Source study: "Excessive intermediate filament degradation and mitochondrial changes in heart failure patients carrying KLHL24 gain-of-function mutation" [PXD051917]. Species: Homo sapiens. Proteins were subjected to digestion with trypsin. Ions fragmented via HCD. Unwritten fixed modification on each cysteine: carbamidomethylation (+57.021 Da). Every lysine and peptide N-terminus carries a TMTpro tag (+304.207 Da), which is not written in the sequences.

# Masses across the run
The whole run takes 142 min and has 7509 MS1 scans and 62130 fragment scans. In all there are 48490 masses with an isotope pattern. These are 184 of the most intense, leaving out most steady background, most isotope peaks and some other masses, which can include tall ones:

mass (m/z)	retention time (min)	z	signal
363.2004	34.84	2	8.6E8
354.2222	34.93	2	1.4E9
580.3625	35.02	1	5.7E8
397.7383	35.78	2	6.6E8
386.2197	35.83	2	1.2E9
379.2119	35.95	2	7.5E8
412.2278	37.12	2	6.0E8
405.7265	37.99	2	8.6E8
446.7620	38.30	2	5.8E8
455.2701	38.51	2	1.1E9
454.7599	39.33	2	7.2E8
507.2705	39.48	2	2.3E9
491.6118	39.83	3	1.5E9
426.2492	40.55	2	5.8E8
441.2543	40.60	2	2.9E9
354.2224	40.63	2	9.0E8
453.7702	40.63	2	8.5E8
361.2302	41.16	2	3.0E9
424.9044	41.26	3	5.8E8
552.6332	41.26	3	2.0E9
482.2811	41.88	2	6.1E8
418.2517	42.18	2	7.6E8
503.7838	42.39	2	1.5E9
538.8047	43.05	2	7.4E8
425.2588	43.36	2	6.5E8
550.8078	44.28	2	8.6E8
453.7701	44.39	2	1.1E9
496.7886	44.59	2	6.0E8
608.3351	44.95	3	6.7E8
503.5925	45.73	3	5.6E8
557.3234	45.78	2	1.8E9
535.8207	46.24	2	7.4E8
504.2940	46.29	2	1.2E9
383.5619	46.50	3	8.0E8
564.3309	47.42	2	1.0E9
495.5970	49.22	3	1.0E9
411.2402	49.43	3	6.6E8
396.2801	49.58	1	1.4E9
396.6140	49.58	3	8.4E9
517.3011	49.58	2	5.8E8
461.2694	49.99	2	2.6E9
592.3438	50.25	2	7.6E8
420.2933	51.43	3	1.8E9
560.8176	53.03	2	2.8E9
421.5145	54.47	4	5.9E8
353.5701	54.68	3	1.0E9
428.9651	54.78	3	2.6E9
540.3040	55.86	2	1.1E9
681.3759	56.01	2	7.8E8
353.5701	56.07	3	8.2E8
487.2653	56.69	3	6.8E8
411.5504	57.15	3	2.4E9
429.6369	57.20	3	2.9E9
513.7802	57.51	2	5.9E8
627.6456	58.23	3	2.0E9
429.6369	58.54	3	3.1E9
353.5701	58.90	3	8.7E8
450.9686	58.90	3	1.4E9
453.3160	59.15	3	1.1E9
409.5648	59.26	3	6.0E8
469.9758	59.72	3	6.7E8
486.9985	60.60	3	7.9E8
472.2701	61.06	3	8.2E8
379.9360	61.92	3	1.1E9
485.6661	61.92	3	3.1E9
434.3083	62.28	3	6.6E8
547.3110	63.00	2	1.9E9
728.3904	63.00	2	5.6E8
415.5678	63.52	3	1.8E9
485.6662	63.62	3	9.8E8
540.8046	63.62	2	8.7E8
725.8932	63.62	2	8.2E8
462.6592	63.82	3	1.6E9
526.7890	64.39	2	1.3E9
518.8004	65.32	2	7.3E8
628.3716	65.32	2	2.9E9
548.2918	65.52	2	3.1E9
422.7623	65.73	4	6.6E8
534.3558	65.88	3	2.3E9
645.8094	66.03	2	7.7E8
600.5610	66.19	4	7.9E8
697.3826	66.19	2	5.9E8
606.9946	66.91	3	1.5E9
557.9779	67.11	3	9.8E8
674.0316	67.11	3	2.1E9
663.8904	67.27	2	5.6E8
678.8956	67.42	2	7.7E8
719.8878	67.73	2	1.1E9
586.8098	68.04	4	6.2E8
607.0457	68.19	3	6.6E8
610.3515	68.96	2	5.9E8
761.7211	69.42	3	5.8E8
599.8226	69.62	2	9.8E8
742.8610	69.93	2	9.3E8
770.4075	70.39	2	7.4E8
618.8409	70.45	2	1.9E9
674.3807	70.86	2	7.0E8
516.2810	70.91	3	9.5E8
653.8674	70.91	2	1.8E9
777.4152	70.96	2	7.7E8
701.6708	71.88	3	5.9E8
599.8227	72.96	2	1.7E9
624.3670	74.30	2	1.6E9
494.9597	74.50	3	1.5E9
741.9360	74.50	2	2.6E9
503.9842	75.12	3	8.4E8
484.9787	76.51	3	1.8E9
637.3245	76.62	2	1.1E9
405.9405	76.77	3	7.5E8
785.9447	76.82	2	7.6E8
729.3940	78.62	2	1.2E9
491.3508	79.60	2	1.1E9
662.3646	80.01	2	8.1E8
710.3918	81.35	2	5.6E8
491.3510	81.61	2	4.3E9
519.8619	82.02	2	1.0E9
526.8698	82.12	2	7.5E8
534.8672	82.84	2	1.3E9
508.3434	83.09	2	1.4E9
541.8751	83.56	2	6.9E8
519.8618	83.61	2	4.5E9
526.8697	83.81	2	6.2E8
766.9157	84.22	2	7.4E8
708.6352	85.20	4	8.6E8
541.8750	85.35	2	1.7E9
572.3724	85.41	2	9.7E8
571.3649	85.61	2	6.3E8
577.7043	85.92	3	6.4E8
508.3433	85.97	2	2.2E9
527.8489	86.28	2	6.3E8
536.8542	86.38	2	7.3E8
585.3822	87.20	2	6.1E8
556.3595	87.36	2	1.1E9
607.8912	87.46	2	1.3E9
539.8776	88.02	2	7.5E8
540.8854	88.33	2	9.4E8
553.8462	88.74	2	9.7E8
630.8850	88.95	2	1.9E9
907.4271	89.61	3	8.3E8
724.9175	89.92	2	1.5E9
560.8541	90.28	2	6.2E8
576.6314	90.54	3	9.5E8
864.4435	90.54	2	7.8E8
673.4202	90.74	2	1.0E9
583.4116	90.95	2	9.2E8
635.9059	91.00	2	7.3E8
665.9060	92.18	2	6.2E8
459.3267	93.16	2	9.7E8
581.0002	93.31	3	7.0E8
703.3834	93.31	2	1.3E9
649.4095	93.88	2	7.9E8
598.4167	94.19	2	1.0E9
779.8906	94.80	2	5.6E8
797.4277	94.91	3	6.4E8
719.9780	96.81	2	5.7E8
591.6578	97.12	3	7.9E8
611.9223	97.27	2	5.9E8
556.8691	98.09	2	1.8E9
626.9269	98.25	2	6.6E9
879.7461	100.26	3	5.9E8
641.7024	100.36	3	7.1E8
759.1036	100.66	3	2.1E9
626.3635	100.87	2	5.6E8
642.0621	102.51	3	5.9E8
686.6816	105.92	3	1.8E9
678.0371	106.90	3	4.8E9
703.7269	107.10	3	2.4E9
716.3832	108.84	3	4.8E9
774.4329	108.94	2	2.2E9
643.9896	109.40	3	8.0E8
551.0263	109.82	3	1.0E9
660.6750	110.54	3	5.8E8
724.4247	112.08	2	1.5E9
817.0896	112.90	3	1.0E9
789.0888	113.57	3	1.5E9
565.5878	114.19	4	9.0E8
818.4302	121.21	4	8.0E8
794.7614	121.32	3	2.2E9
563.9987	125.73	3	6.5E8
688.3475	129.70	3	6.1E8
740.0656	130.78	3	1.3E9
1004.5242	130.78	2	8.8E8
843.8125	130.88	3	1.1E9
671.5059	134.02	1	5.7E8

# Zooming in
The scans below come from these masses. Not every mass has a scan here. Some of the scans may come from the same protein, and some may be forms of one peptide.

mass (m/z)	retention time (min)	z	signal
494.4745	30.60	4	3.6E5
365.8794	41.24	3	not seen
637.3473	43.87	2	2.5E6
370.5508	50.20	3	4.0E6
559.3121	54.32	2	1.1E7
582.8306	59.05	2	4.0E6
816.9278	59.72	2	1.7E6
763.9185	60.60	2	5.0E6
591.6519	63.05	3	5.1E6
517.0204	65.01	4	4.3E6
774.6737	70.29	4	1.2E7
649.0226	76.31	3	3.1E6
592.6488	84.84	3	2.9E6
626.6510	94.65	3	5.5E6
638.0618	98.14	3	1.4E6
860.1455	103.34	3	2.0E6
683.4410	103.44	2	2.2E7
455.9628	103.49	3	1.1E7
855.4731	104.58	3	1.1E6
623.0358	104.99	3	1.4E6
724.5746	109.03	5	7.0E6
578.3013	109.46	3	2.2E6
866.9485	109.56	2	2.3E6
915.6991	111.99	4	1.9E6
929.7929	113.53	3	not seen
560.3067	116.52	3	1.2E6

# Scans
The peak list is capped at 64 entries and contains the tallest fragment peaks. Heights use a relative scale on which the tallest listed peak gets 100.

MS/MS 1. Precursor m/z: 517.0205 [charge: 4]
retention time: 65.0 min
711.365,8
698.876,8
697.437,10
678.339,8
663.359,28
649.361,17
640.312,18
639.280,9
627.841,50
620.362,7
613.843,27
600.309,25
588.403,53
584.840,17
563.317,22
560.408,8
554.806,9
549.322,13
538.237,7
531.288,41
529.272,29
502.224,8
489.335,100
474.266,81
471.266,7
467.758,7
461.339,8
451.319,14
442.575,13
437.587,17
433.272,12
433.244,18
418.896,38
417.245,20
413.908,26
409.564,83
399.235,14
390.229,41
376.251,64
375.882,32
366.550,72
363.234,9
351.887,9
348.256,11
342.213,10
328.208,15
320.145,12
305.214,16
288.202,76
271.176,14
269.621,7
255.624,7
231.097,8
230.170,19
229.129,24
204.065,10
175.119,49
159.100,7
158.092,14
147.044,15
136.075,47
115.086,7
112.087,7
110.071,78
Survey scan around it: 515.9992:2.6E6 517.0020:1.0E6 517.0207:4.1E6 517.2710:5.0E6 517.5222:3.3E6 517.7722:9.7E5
Annotation: none made
Possible peptides: no peptide assigned

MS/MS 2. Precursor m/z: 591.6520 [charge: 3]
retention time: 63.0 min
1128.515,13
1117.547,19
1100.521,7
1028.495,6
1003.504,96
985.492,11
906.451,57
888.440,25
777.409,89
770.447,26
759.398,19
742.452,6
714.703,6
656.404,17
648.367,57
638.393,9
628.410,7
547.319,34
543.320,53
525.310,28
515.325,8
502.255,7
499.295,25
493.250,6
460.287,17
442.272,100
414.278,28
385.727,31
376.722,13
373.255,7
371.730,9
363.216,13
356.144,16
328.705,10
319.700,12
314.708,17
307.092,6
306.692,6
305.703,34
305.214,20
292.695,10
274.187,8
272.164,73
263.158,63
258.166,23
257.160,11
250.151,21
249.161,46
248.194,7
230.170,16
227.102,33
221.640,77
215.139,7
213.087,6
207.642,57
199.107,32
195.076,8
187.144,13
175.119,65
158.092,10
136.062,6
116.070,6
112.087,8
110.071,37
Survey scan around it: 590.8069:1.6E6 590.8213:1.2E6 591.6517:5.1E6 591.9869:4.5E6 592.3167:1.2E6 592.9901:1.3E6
Annotation:
175.119	y1 +R
274.187	y2 +V
373.255	y3 +V
460.287	y4 +S
547.319	y5 +S
648.367	y6 +T
777.409	y7 +E
906.451	y8 +E
1003.504	y9 +P
502.255	y9(2+)
1117.547	y10 +N
442.272	b1 +H
221.640	b1(2+)
543.320	b2 +T
272.164	b2(2+)
656.404	b3 +L
328.705	b3(2+)
770.447	b4 +N
385.727	b4(2+)
158.092	y1-NH3
257.160	y2-NH3
759.398	y7-H2O
888.440	y8-H2O
985.492	y9-H2O
493.250	y9-H2O(2+)
1100.521	y10-NH3
525.310	b2-H2O
263.158	b2-H2O(2+)
638.393	b3-H2O
319.700	b3-H2O(2+)
376.722	b4-H2O(2+)
414.278	a1
515.325	a2
628.410	a3
742.452	a4
187.144	int. TL-CO
199.107	int. PE-CO
215.139	int. TL
227.102	int. PE
356.144	int. PEE
110.071	immonium H
112.087	immonium R-NH3
305.214	intact tag
Possible peptides:
1. HTLNPEETSSVVR	almost certain
Protein: Nucleoporin NUP188 (NUP188, Q5SRE5)

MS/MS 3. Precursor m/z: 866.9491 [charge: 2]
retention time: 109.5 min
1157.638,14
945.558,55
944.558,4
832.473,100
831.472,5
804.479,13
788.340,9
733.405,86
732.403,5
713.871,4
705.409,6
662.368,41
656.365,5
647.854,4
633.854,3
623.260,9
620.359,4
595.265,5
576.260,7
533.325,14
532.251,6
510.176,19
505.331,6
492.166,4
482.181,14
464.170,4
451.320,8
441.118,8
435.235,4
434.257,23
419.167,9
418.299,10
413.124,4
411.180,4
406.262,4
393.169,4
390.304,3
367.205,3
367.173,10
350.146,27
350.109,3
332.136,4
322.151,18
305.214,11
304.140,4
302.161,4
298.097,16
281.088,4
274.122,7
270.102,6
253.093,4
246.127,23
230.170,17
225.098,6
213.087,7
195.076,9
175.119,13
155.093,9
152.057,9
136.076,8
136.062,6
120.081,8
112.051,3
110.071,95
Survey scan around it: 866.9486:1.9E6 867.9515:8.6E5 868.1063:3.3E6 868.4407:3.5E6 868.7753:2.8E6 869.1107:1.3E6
Annotation:
576.260	y4
788.340	y6 +PD
434.257	b1 +E
533.325	b2 +V
662.368	b3 +E
733.405	b4 +A
832.473	b5 +V
945.558	b6 +I
1157.638	b8 +PD
647.854	b9(2+) +H
406.262	a1
505.331	a2
705.409	a4
804.479	a5
213.087	int. PD
225.098	int. DH-CO
246.127	int. CI-CO
253.093	int. DH
270.102	int. HC-CO
274.122	int. CI
298.097	int. HC
350.146	int. PDH
411.180	int. HCI
413.124	int. DHC
510.176	int. PDHC
623.260	int. PDHCI
110.071	immonium H
120.081	immonium F
305.214	intact tag
Possible peptides:
1. EVEAVIPDHCIF	almost certain
Protein: Trifunctional enzyme subunit alpha, mitochondrial (HADHA, P40939)

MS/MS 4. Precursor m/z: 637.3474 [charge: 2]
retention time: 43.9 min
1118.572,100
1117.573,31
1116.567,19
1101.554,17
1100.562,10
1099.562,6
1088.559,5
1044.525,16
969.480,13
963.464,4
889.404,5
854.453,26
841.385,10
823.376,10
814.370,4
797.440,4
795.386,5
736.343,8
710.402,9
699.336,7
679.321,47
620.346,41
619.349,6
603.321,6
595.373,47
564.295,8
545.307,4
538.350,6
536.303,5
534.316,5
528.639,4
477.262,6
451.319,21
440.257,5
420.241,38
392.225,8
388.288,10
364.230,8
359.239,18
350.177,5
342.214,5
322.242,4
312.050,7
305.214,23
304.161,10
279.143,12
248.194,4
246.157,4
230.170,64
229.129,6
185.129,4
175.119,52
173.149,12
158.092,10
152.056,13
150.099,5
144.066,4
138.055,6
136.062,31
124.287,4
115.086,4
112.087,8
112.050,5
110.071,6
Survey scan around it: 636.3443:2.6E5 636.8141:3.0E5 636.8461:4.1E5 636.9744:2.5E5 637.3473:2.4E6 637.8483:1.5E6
Annotation:
451.319	y1 +K
538.350	y2 +S
595.373	y3 +G
710.402	y4 +D
797.440	y5 +S
854.453	y6 +G
420.241	b1 +D
477.262	b2 +G
564.295	b3 +S
679.321	b4 +D
736.343	b5 +G
823.376	b6 +S
536.303	a3
305.214	intact tag
Possible peptides:
1. DGSDGSK	almost certain
Protein: Nucleoporin NUP188 (NUP188, Q5SRE5)

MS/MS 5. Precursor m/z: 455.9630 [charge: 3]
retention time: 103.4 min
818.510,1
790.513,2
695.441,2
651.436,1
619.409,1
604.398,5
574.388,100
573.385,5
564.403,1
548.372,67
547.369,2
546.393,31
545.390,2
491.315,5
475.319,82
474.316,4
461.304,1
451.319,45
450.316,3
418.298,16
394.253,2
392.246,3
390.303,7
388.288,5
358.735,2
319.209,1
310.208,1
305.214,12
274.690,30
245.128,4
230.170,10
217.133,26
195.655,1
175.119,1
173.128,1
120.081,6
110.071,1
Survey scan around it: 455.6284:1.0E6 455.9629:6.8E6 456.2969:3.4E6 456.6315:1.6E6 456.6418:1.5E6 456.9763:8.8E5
Annotation:
451.319	y1 +K
548.372	y2 +P
274.690	y2(2+)
695.441	y3 +F
418.298	b1 +I
475.319	b2 +G
574.388	b3 +V
818.510	b5 +PF
390.303	a1
546.393	a3
790.513	a5
217.133	int. PF-CO
245.128	int. PF
120.081	immonium F
305.214	intact tag
Possible peptides:
1. IGVPFPK	almost certain
Protein: MOB kinase activator 1A (MOB1A, Q9H8S9) (or a close relative)

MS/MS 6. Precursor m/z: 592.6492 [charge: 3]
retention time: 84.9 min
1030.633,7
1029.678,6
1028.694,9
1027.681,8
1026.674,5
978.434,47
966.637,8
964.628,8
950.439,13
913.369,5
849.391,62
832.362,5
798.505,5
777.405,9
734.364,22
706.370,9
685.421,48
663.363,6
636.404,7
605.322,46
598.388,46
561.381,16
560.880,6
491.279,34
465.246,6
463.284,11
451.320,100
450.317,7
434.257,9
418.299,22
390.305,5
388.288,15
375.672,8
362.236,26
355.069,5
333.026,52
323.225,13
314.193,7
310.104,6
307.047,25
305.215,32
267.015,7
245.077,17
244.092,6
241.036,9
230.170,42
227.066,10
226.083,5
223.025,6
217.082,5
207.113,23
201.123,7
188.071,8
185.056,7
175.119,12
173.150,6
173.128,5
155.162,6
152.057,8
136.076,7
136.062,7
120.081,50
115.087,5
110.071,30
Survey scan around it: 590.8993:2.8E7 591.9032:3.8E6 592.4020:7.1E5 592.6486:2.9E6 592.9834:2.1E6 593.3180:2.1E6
Annotation:
451.320	y1 +K
598.388	y2 +F
685.421	y3 +S
798.505	y4 +L
362.236	b1 +G
491.279	b2 +E
605.322	b3 +N
734.364	b4 +E
849.391	b5 +D
978.434	b6 +E
832.362	b5-NH3
463.284	a2
706.370	a4
950.439	a6
173.128	int. LS-CO
201.123	int. LS
217.082	int. ED-CO
226.083	int. EN-H2O
227.066	int. ED-H2O
244.092	int. EN
245.077	int. ED
120.081	immonium F
305.215	intact tag
Possible peptides:
1. GENEDELSFK	almost certain
Protein: SH3 domain-containing protein 19 (SH3D19, Q5HYK7)

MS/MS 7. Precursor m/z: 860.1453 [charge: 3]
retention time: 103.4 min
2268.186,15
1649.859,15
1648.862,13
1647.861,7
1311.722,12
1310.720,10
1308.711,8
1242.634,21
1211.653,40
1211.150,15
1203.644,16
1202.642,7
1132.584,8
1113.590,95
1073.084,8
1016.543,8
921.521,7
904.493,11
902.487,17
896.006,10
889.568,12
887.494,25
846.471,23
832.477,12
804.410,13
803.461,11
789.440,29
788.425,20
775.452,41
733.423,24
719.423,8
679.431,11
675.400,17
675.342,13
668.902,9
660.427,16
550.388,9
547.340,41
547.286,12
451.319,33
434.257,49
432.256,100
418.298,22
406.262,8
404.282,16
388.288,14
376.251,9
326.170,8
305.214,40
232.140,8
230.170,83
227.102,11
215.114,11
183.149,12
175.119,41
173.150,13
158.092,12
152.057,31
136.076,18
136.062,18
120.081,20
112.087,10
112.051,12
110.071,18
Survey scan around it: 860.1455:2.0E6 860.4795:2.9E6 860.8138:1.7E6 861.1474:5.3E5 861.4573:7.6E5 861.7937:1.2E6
Annotation:
175.119	y1 +R
232.140	y2 +G
432.256	y4 +SL
547.286	y5 +D
675.342	y6 +Q
788.425	y7 +L
887.494	y8 +V
1016.543	y9 +E
1113.590	y10 +P
1242.634	y11 +E
902.487	y13(2+) +EK
1073.084	y16(2+) +LLD
434.257	b1 +E
547.340	b2 +L
660.427	b3 +L
775.452	b4 +D
904.493	b5 +E
668.902	b6(2+) +K
733.423	b7(2+) +E
846.471	b9(2+) +PE
896.006	b10(2+) +V
158.092	y1-NH3
215.114	y2-NH3
406.262	a1
227.102	int. EP
326.170	int. PEV
112.087	immonium R-NH3
305.214	intact tag
Possible peptides:
1. ELLDEKEPEVLQDSLGR	almost certain
Protein: NBPF family member NBPF9 (NBPF9, P0DPF3) (or a close relative)

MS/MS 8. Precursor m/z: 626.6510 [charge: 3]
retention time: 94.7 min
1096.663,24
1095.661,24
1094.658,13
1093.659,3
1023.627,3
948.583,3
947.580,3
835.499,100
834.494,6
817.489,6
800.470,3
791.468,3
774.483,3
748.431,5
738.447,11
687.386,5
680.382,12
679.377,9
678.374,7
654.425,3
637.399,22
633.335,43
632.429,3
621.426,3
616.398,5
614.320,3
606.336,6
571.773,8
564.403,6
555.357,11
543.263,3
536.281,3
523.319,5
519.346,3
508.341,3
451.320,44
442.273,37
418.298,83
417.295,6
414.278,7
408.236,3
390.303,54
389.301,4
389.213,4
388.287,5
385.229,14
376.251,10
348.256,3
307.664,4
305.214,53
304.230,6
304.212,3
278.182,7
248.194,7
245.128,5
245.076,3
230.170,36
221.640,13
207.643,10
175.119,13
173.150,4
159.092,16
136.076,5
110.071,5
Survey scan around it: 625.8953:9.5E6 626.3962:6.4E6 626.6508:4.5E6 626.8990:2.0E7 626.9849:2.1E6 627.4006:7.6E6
Annotation:
175.119	y1 +R
389.213	y3 +VD
536.281	y4 +F
633.335	y5 +P
442.273	b1 +H
221.640	b1(2+)
555.357	b2 +L
278.182	b2(2+)
654.425	b3 +V
385.229	b4(2+) +D
414.278	a1
110.071	immonium H
305.214	intact tag
Possible peptides:
1. HLVDETMDPFVDR	almost certain
Protein: Nucleoporin NUP188 (NUP188, Q5SRE5)

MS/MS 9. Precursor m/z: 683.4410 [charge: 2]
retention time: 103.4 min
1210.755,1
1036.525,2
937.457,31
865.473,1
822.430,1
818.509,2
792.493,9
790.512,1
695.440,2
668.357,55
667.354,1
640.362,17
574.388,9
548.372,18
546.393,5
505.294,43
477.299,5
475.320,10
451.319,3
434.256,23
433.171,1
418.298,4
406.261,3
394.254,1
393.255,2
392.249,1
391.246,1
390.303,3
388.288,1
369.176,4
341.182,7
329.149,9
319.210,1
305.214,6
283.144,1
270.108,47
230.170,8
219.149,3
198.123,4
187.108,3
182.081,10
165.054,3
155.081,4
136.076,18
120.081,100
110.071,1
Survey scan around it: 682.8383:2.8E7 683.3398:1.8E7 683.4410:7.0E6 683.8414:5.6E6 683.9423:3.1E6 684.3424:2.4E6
Same neutral mass as scan 5, in a different charge state and at about the same time. Recurring here: scan 5's b1, b2, b3, b5, y1, y2 and y3.
Annotation:
451.319	y1 +K
548.372	y2 +P
695.440	y3 +F
792.493	y4 +P
418.298	b1 +I
475.320	b2 +G
574.388	b3 +V
818.509	b5 +PF
390.303	a1
546.393	a3
790.512	a5
120.081	immonium F
305.214	intact tag
Possible peptides:
1. IGVPFPK	almost certain
Protein: MOB kinase activator 1A (MOB1A, Q9H8S9) (or a close relative)

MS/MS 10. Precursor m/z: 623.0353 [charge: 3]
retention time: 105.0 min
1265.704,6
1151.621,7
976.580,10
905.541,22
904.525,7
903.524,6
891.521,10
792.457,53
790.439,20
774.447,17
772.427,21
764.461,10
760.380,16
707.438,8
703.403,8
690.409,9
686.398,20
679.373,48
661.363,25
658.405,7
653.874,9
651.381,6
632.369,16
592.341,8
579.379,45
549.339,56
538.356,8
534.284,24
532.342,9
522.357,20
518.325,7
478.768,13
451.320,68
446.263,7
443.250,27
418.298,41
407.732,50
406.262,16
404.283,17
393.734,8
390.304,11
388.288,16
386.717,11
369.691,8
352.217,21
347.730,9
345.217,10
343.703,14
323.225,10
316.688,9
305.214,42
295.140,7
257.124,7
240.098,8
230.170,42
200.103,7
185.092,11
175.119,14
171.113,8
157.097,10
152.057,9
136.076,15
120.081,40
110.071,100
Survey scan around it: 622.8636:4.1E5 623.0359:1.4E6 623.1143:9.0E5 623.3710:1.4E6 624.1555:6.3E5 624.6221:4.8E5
Annotation:
451.320	y1 +K
522.357	y2 +A
579.379	y3 +G
707.438	y4 +Q
891.521	y6 +PS
446.263	y6(2+)
406.262	b1 +T
592.341	b2 +W
679.373	b3 +S
792.457	b4 +L
905.541	b5 +L
976.580	b6 +A
690.409	y4-NH3
661.363	b3-H2O
774.447	b4-H2O
651.381	a3
764.461	a4
257.124	int. QGA
305.214	intact tag
Possible peptides:
1. TWSLLAPSQGAK	almost certain
Protein: Multiple epidermal growth factor-like domains protein 8 (MEGF8, Q7Z7M0)

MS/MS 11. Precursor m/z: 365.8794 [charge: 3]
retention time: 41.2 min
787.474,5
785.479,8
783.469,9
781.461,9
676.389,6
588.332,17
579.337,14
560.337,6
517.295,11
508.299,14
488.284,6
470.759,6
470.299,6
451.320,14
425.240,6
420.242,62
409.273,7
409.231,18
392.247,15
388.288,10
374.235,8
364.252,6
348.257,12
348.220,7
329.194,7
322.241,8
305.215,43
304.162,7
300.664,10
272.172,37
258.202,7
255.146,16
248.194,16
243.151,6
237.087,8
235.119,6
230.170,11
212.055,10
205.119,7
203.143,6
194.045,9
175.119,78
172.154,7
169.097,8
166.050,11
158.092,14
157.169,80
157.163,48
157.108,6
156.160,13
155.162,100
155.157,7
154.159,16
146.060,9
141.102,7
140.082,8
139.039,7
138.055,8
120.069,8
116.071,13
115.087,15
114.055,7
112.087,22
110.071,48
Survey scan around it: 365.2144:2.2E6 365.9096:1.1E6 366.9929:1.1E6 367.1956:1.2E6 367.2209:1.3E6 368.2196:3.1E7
Annotation:
175.119	y1 +R
272.172	y2 +P
409.231	y3 +H
205.119	y3(2+)
508.299	y4 +V
579.337	y5 +A
676.389	y6 +P
420.242	b1 +D
517.295	b2 +P
588.332	b3 +A
157.108	y1-H2O
158.092	y1-NH3
255.146	y2-NH3
392.247	a1
560.337	a3
110.071	immonium H
112.087	immonium R-NH3
305.215	intact tag
Possible peptides:
1. DPAVHPR	almost certain
Protein: Nucleoporin NUP188 (NUP188, Q5SRE5)

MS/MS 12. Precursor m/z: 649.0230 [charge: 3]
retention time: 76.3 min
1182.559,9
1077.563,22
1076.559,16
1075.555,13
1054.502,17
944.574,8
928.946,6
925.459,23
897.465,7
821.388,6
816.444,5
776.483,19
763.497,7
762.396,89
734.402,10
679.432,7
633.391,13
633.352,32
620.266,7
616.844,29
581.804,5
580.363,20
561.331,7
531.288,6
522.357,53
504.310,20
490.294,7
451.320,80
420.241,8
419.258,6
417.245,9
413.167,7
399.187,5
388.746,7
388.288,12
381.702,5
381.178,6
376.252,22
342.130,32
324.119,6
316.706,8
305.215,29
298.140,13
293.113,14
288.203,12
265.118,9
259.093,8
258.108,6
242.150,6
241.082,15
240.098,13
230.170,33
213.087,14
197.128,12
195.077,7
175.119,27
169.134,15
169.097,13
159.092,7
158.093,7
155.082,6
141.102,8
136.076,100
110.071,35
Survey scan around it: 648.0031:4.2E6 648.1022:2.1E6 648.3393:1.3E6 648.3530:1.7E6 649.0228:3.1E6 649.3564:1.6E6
Annotation:
451.320	y1 +K
522.357	y2 +A
763.497	y4 +IQ
376.252	b1 +A
504.310	b2 +Q
633.352	b3 +E
762.396	b4 +E
925.459	b5 +Y
1054.502	b6 +E
1182.559	b7 +Q
633.391	y3-NH3
734.402	a4
897.465	a5
240.098	int. QE-H2O
241.082	int. EE-H2O
242.150	int. QI
258.108	int. QE
259.093	int. EE
265.118	int. EY-CO
293.113	int. EY
136.076	immonium Y
305.215	intact tag
Possible peptides:
1. AQEEYEQIQAK	almost certain
Protein: Thyroid transcription factor 1-associated protein 26 (CCDC59, Q9P031)

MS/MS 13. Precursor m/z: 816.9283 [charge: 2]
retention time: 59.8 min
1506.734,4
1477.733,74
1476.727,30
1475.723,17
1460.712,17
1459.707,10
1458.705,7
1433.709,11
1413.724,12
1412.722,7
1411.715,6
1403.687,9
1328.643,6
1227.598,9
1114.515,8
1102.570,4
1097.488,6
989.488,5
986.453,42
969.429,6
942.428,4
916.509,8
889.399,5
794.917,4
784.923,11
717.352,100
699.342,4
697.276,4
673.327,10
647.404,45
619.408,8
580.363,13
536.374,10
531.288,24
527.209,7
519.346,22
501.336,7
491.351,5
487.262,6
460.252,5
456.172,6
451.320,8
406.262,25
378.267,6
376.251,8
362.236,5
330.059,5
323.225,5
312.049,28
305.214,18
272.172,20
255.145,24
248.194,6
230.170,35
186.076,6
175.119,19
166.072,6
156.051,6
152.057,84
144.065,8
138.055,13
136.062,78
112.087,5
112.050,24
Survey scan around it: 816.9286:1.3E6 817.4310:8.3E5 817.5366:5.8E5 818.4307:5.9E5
Annotation:
175.119	y1 +R
272.172	y2 +P
460.252	y4 +ST
531.288	y5 +A
717.352	y7 +GE
889.399	y9 +GD
986.453	y10 +P
1114.515	y11 +Q
1227.598	y12 +L
406.262	b1 +T
519.346	b2 +L
647.404	b3 +Q
916.509	b6 +PGD
1102.570	b8 +GE
255.145	y2-NH3
699.342	y7-H2O
969.429	y10-NH3
1097.488	y11-NH3
501.336	b2-H2O
378.267	a1
491.351	a2
619.408	a3
456.172	int. PGDGE
527.209	int. PGDGEA
112.087	immonium R-NH3
305.214	intact tag
Possible peptides:
1. TLQPGDGEASTPR	almost certain
Protein: Multiple epidermal growth factor-like domains protein 8 (MEGF8, Q7Z7M0)

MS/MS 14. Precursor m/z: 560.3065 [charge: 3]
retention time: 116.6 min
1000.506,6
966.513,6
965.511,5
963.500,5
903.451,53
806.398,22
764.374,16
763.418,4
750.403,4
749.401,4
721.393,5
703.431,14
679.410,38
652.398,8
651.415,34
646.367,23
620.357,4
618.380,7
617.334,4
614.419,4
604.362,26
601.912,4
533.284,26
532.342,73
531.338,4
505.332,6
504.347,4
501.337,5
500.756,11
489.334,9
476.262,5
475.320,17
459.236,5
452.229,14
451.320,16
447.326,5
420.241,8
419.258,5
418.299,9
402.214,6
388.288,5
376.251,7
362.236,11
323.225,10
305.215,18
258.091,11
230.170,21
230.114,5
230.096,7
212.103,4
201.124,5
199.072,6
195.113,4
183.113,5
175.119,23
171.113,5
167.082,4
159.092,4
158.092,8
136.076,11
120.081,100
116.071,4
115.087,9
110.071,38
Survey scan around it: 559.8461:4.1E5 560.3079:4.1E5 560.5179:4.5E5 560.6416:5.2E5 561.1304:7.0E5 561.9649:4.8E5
Annotation:
175.119	y1 +R
476.262	y4 +GPF
533.284	y5 +G
646.367	y6 +L
806.398	y7 +C
903.451	y8 +P
452.229	y8(2+)
1000.506	y9 +P
500.756	y9(2+)
362.236	b1 +G
475.320	b2 +L
532.342	b3 +G
679.410	b4 +F
158.092	y1-NH3
402.214	y3-NH3
459.236	y4-NH3
447.326	a2
504.347	a3
651.415	a4
171.113	int. LG
195.113	int. PP
212.103	int. GGP
230.096	int. PC-CO
258.091	int. PC
120.081	immonium F
305.215	intact tag
Possible peptides:
1. GLGFPPCLGGPFR	almost certain
Protein: Trifunctional enzyme subunit alpha, mitochondrial (HADHA, P40939)

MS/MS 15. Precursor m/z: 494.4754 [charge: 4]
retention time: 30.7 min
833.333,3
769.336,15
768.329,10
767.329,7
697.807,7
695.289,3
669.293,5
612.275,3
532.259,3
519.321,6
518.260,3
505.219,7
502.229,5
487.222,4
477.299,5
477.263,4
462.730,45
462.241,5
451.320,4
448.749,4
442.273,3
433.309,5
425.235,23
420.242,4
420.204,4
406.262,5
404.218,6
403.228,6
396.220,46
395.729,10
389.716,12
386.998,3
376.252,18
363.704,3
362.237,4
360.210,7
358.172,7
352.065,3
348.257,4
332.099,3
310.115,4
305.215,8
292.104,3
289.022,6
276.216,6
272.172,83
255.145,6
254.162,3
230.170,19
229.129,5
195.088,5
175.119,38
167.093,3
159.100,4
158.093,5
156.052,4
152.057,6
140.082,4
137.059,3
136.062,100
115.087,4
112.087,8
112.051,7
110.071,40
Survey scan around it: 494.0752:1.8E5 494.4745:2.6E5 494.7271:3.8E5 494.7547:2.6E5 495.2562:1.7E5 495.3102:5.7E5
Annotation:
175.119	y1 +R
272.172	y2 +P
362.237	b1 +G
532.259	b6(2+)
612.275	b7(2+) +C
669.293	b8(2+) +N
697.807	b9(2+) +G
158.093	y1-NH3
254.162	y2-H2O
255.145	y2-NH3
310.115	int. HGD
110.071	immonium H
112.087	immonium R-NH3
305.215	intact tag
Possible peptides:
1. GCRPCQCNGHGDPR	almost certain
Protein: Multiple epidermal growth factor-like domains protein 8 (MEGF8, Q7Z7M0)

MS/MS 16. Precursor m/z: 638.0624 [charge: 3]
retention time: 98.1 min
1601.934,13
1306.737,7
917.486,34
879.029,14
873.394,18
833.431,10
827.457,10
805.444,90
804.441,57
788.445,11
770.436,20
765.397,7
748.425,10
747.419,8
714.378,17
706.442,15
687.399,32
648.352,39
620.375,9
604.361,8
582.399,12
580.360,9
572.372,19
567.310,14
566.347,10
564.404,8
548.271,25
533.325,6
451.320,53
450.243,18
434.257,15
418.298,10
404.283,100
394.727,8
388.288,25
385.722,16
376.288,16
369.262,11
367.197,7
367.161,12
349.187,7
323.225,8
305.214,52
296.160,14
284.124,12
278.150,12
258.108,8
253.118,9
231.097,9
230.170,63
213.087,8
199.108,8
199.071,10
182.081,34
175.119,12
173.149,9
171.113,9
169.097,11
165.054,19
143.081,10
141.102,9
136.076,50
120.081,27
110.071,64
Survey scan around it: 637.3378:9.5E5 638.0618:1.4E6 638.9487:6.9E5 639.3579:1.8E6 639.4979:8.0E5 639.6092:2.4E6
Annotation:
451.320	y1 +K
566.347	y2 +D
369.262	b1(2+) +K
120.081	immonium F
136.076	immonium Y
305.214	intact tag
Possible peptides:
1. KVYSFLDK	highly likely
Protein: Nucleoporin NUP188 (NUP188, Q5SRE5)

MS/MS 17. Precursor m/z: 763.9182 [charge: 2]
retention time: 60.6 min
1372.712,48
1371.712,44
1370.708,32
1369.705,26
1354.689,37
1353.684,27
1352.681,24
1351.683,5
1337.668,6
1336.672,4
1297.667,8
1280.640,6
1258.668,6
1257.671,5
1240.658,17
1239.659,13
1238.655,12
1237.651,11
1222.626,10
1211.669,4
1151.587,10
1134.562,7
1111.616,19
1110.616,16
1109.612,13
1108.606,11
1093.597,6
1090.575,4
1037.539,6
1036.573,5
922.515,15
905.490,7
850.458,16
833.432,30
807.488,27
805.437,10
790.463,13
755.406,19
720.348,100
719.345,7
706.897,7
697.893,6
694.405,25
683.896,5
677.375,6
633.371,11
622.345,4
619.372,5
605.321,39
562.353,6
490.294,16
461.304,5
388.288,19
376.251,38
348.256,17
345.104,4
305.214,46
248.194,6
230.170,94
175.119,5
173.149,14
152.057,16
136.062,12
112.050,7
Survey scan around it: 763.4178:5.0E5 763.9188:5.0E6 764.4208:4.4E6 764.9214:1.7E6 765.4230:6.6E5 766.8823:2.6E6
Annotation:
175.119	y1 +R
1037.539	y8
1151.587	y9 +N
376.251	b1 +A
490.294	b2 +N
1134.562	y9-NH3
348.256	a1
755.406	p-NH3(2+)
305.214	intact tag
Possible peptides:
1. ANFLDNM[+15.9949]LLR	about even
Protein: Isoform 2 of Bone morphogenetic protein receptor type-1B (BMPR1B, O00238-2), if the peptide is right

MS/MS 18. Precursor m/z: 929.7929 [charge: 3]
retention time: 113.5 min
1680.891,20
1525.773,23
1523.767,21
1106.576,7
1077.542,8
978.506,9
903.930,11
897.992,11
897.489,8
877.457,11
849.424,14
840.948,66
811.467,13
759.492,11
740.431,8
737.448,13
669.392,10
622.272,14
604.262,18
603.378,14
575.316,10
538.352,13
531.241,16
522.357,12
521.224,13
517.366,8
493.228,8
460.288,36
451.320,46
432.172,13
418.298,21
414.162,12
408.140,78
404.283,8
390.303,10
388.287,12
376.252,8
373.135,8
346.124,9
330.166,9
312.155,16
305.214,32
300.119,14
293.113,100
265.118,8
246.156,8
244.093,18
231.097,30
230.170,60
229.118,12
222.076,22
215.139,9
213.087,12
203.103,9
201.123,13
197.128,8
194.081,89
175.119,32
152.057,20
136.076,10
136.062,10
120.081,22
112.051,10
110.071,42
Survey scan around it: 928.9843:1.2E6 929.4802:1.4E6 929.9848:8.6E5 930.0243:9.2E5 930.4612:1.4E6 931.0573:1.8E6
Annotation: none made
Possible peptides: unidentified

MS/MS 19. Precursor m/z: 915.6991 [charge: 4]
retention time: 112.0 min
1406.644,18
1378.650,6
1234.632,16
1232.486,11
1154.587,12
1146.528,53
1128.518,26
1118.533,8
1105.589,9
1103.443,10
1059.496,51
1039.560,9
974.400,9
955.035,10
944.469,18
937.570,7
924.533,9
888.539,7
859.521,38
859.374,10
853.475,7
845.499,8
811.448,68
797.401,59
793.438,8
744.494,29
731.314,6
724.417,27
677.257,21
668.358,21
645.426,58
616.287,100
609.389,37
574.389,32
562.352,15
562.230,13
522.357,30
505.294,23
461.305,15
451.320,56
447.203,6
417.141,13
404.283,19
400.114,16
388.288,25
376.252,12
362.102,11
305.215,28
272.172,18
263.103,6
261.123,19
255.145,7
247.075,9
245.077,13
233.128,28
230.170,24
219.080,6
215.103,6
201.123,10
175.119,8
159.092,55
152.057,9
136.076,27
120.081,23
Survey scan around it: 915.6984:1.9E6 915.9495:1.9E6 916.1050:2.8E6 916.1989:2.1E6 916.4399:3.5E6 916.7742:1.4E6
Annotation:
175.119	y1 +R
272.172	y2 +P
616.287	y5 +PSC
731.314	y6 +D
859.374	y7 +Q
974.400	y8 +D
1103.443	y9 +E
1232.486	y10 +E
404.283	b1 +V
461.305	b2 +G
574.389	b3 +L
645.426	b4 +A
744.494	b5 +V
859.521	b6 +D
1105.589	b8 +MD
1234.632	b9 +E
955.035	b12(2+) +IEK
255.145	y2-NH3
362.102	int. DMD
853.475	int. EKYQ
136.076	immonium Y
305.215	intact tag
Possible peptides:
1. VGLAVDMDEIEKYQEVEEDQDPSCPR	almost certain
Protein: NBPF family member NBPF9 (NBPF9, P0DPF3) (or a close relative)
Probably mixed in: AEYEFDSPYWDDISDSAK (3+), giving y1 451.320, b2 505.294, y2 522.357, y3 609.389, b3 668.358, y4 724.417, b4 797.401, y5 811.448, y6 924.533, b5 944.469, y7 1039.560, b6 1059.496, b7 1146.528, y8 1154.587, b9 1406.644

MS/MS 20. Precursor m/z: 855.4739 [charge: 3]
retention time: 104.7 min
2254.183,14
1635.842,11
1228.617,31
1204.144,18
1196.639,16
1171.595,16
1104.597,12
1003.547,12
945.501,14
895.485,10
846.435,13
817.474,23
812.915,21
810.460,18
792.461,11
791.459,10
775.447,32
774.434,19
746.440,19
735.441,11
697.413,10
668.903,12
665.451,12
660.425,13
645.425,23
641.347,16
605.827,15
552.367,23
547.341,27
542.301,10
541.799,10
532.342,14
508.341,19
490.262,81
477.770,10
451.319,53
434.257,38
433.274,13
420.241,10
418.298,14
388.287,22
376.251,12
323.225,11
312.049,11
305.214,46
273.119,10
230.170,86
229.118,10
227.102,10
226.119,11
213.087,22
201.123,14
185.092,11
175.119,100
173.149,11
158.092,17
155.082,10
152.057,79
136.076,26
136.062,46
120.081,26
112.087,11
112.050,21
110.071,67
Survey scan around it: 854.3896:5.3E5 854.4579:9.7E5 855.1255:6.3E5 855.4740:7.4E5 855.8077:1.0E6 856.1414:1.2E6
Annotation:
175.119	y1 +R
490.262	y4 +SLD
846.435	y7 +LQD
945.501	y8 +V
1171.595	y10 +PE
1228.617	y11 +G
895.485	y13(2+) +EK
434.257	b1 +E
547.341	b2 +L
660.425	b3 +L
775.447	b4 +D
668.903	b6(2+) +EK
697.413	b7(2+) +G
810.460	b9(2+) +PE
158.092	y1-NH3
273.119	y2-NH3
112.087	immonium R-NH3
305.214	intact tag
Possible peptides:
1. ELLDEKGPEVLQDSLDR	almost certain
Protein: NBPF family member NBPF9 (NBPF9, P0DPF3) (or a close relative)

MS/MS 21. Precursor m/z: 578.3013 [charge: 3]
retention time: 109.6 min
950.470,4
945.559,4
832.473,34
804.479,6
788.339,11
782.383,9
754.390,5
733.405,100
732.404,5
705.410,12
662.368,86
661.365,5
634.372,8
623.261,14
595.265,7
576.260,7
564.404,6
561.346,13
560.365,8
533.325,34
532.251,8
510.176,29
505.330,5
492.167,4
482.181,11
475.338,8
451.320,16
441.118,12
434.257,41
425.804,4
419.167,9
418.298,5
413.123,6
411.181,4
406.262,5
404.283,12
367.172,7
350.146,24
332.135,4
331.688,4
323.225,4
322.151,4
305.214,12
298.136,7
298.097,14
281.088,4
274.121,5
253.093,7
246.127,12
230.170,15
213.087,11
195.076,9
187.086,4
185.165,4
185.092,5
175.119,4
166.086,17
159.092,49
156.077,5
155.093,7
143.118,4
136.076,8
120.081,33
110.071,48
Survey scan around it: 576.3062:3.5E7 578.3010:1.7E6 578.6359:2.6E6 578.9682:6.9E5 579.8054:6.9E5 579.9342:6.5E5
Same neutral mass as scan 3, at another charge and at about the same time. The peaks in common include scan 3's b1, b2, b3, b4, b5, b6, y4 and y6.
Annotation:
166.086	y1 +F
576.260	y4 +HCI
788.339	y6 +PD
434.257	b1 +E
533.325	b2 +V
662.368	b3 +E
733.405	b4 +A
832.473	b5 +V
945.559	b6 +I
406.262	a1
505.330	a2
634.372	a3
705.410	a4
804.479	a5
185.092	int. PD-CO
213.087	int. PD
246.127	int. CI-CO
253.093	int. DH
274.121	int. CI
298.097	int. HC
350.146	int. PDH
411.181	int. HCI
413.123	int. DHC
510.176	int. PDHC
623.261	int. PDHCI
110.071	immonium H
120.081	immonium F
305.214	intact tag
Possible peptides:
1. EVEAVIPDHCIF	almost certain
Protein: Trifunctional enzyme subunit alpha, mitochondrial (HADHA, P40939)

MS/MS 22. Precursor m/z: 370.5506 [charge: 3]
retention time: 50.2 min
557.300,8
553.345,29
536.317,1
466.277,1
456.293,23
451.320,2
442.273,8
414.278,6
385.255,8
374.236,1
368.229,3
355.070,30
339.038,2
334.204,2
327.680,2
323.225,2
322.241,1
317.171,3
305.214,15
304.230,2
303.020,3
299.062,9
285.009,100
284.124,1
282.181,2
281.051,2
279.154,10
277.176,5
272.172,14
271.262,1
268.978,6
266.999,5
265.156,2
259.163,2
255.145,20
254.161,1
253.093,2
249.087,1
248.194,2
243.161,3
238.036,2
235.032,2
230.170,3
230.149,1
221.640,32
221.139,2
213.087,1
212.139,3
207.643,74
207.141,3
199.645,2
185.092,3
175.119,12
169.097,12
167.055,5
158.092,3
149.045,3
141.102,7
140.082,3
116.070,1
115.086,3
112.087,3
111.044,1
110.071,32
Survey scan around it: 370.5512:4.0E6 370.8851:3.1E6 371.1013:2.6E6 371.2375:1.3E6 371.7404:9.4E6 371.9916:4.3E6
Annotation:
175.119	y1 +R
272.172	y2 +P
385.255	y3 +L
456.293	y4 +A
553.345	y5 +P
277.176	y5(2+)
442.273	b1 +H
221.640	b1(2+)
557.300	b2 +D
279.154	b2(2+)
327.680	b3(2+) +P
158.092	y1-NH3
254.161	y2-H2O
255.145	y2-NH3
368.229	y3-NH3
536.317	y5-NH3
414.278	a1
282.181	int. PAL
284.124	int. DPA
110.071	immonium H
112.087	immonium R-NH3
305.214	intact tag
Possible peptides:
1. HDPALPR	almost certain
Protein: Nucleoporin NUP188 (NUP188, Q5SRE5)

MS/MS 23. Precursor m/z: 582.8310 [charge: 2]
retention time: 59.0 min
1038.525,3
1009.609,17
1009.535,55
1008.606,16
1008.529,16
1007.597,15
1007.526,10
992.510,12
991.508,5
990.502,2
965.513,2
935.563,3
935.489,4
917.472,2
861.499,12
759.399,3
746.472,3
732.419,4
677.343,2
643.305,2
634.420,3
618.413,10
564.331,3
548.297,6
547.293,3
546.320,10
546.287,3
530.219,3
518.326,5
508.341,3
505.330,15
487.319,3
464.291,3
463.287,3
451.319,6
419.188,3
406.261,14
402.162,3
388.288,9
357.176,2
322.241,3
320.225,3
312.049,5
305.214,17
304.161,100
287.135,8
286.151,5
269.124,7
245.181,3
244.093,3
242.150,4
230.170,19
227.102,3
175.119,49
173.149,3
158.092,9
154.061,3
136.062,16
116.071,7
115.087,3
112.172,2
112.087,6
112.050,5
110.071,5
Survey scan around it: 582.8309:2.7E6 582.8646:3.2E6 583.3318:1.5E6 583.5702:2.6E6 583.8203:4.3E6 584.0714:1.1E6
Annotation:
175.119	y1 +R
304.161	y2 +E
419.188	y3 +D
759.399	y6 +VLQ
406.261	b1 +T
505.330	b2 +V
618.413	b3 +L
746.472	b4 +Q
861.499	b5 +D
158.092	y1-NH3
286.151	y2-H2O
287.135	y2-NH3
402.162	y3-NH3
530.219	y4-NH3
643.305	y5-NH3
487.319	b2-H2O
242.150	int. LQ
244.093	int. QD
357.176	int. LQD
112.087	immonium R-NH3
305.214	intact tag
Possible peptides:
1. TVLQDER	almost certain
Protein: Nucleoporin NUP188 (NUP188, Q5SRE5) (or a close relative)

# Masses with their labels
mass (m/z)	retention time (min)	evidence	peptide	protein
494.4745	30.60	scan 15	GCRPCQCNGHGDPR	MEGF8
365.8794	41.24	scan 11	DPAVHPR	NUP188
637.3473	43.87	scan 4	DGSDGSK	NUP188
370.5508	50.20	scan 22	HDPALPR	NUP188
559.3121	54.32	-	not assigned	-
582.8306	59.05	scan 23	TVLQDER	NUP188 (or a close relative)
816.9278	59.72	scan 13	TLQPGDGEASTPR	MEGF8
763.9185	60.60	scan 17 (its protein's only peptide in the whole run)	ANFLDNM[+15.9949]LLR (only a guess)	BMPR1B, if the peptide is right (rests on one peptide)
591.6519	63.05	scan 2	HTLNPEETSSVVR	NUP188
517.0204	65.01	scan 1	not assigned	-
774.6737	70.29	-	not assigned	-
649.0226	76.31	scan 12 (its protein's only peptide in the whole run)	AQEEYEQIQAK	CCDC59 (rests on one peptide)
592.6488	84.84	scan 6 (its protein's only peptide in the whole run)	GENEDELSFK	SH3D19 (rests on one peptide)
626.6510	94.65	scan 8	HLVDETMDPFVDR	NUP188
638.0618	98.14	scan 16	KVYSFLDK	NUP188
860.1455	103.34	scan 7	ELLDEKEPEVLQDSLGR	NBPF9 (or a close relative)
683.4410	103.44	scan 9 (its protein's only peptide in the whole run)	IGVPFPK	MOB1A (or a close relative) (rests on one peptide)
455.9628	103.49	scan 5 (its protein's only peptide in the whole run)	IGVPFPK	MOB1A (or a close relative) (rests on one peptide)
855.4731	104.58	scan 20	ELLDEKGPEVLQDSLDR	NBPF9 (or a close relative)
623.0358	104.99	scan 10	TWSLLAPSQGAK	MEGF8
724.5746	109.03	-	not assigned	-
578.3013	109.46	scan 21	EVEAVIPDHCIF	HADHA
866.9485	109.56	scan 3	EVEAVIPDHCIF	HADHA
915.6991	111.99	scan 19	VGLAVDMDEIEKYQEVEEDQDPSCPR	NBPF9 (or a close relative)
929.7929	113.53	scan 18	not assigned	-
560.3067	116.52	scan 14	GLGFPPCLGGPFR	HADHA

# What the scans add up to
- Scans 2, 4, 8, 11, 16, 22 and 23: 7 peptides of Nucleoporin NUP188 (NUP188, Q5SRE5). These scans cover residues 110-116, 252-264, 331-343, 463-470, 863-869, 943-949 and 1672-1678 of its 1749 residues. 1 of the peptides could also come from a close relative.
- Scans 3, 14 and 21: 2 peptides of Trifunctional enzyme subunit alpha, mitochondrial (HADHA, P40939). These scans cover residues 461-472 and 707-719 of its 763 residues.
- Scans 7, 19 and 20: 3 peptides of NBPF family member NBPF9 (NBPF9, P0DPF3). These scans cover residues 622-638, 668-693 and 697-713 of its 1111 residues. Each could also come from a close relative.
- Scans 10, 13 and 15: 3 peptides of Multiple epidermal growth factor-like domains protein 8 (MEGF8, Q7Z7M0). These scans cover residues 1207-1220, 1714-1725 and 1941-1953 of its 2845 residues.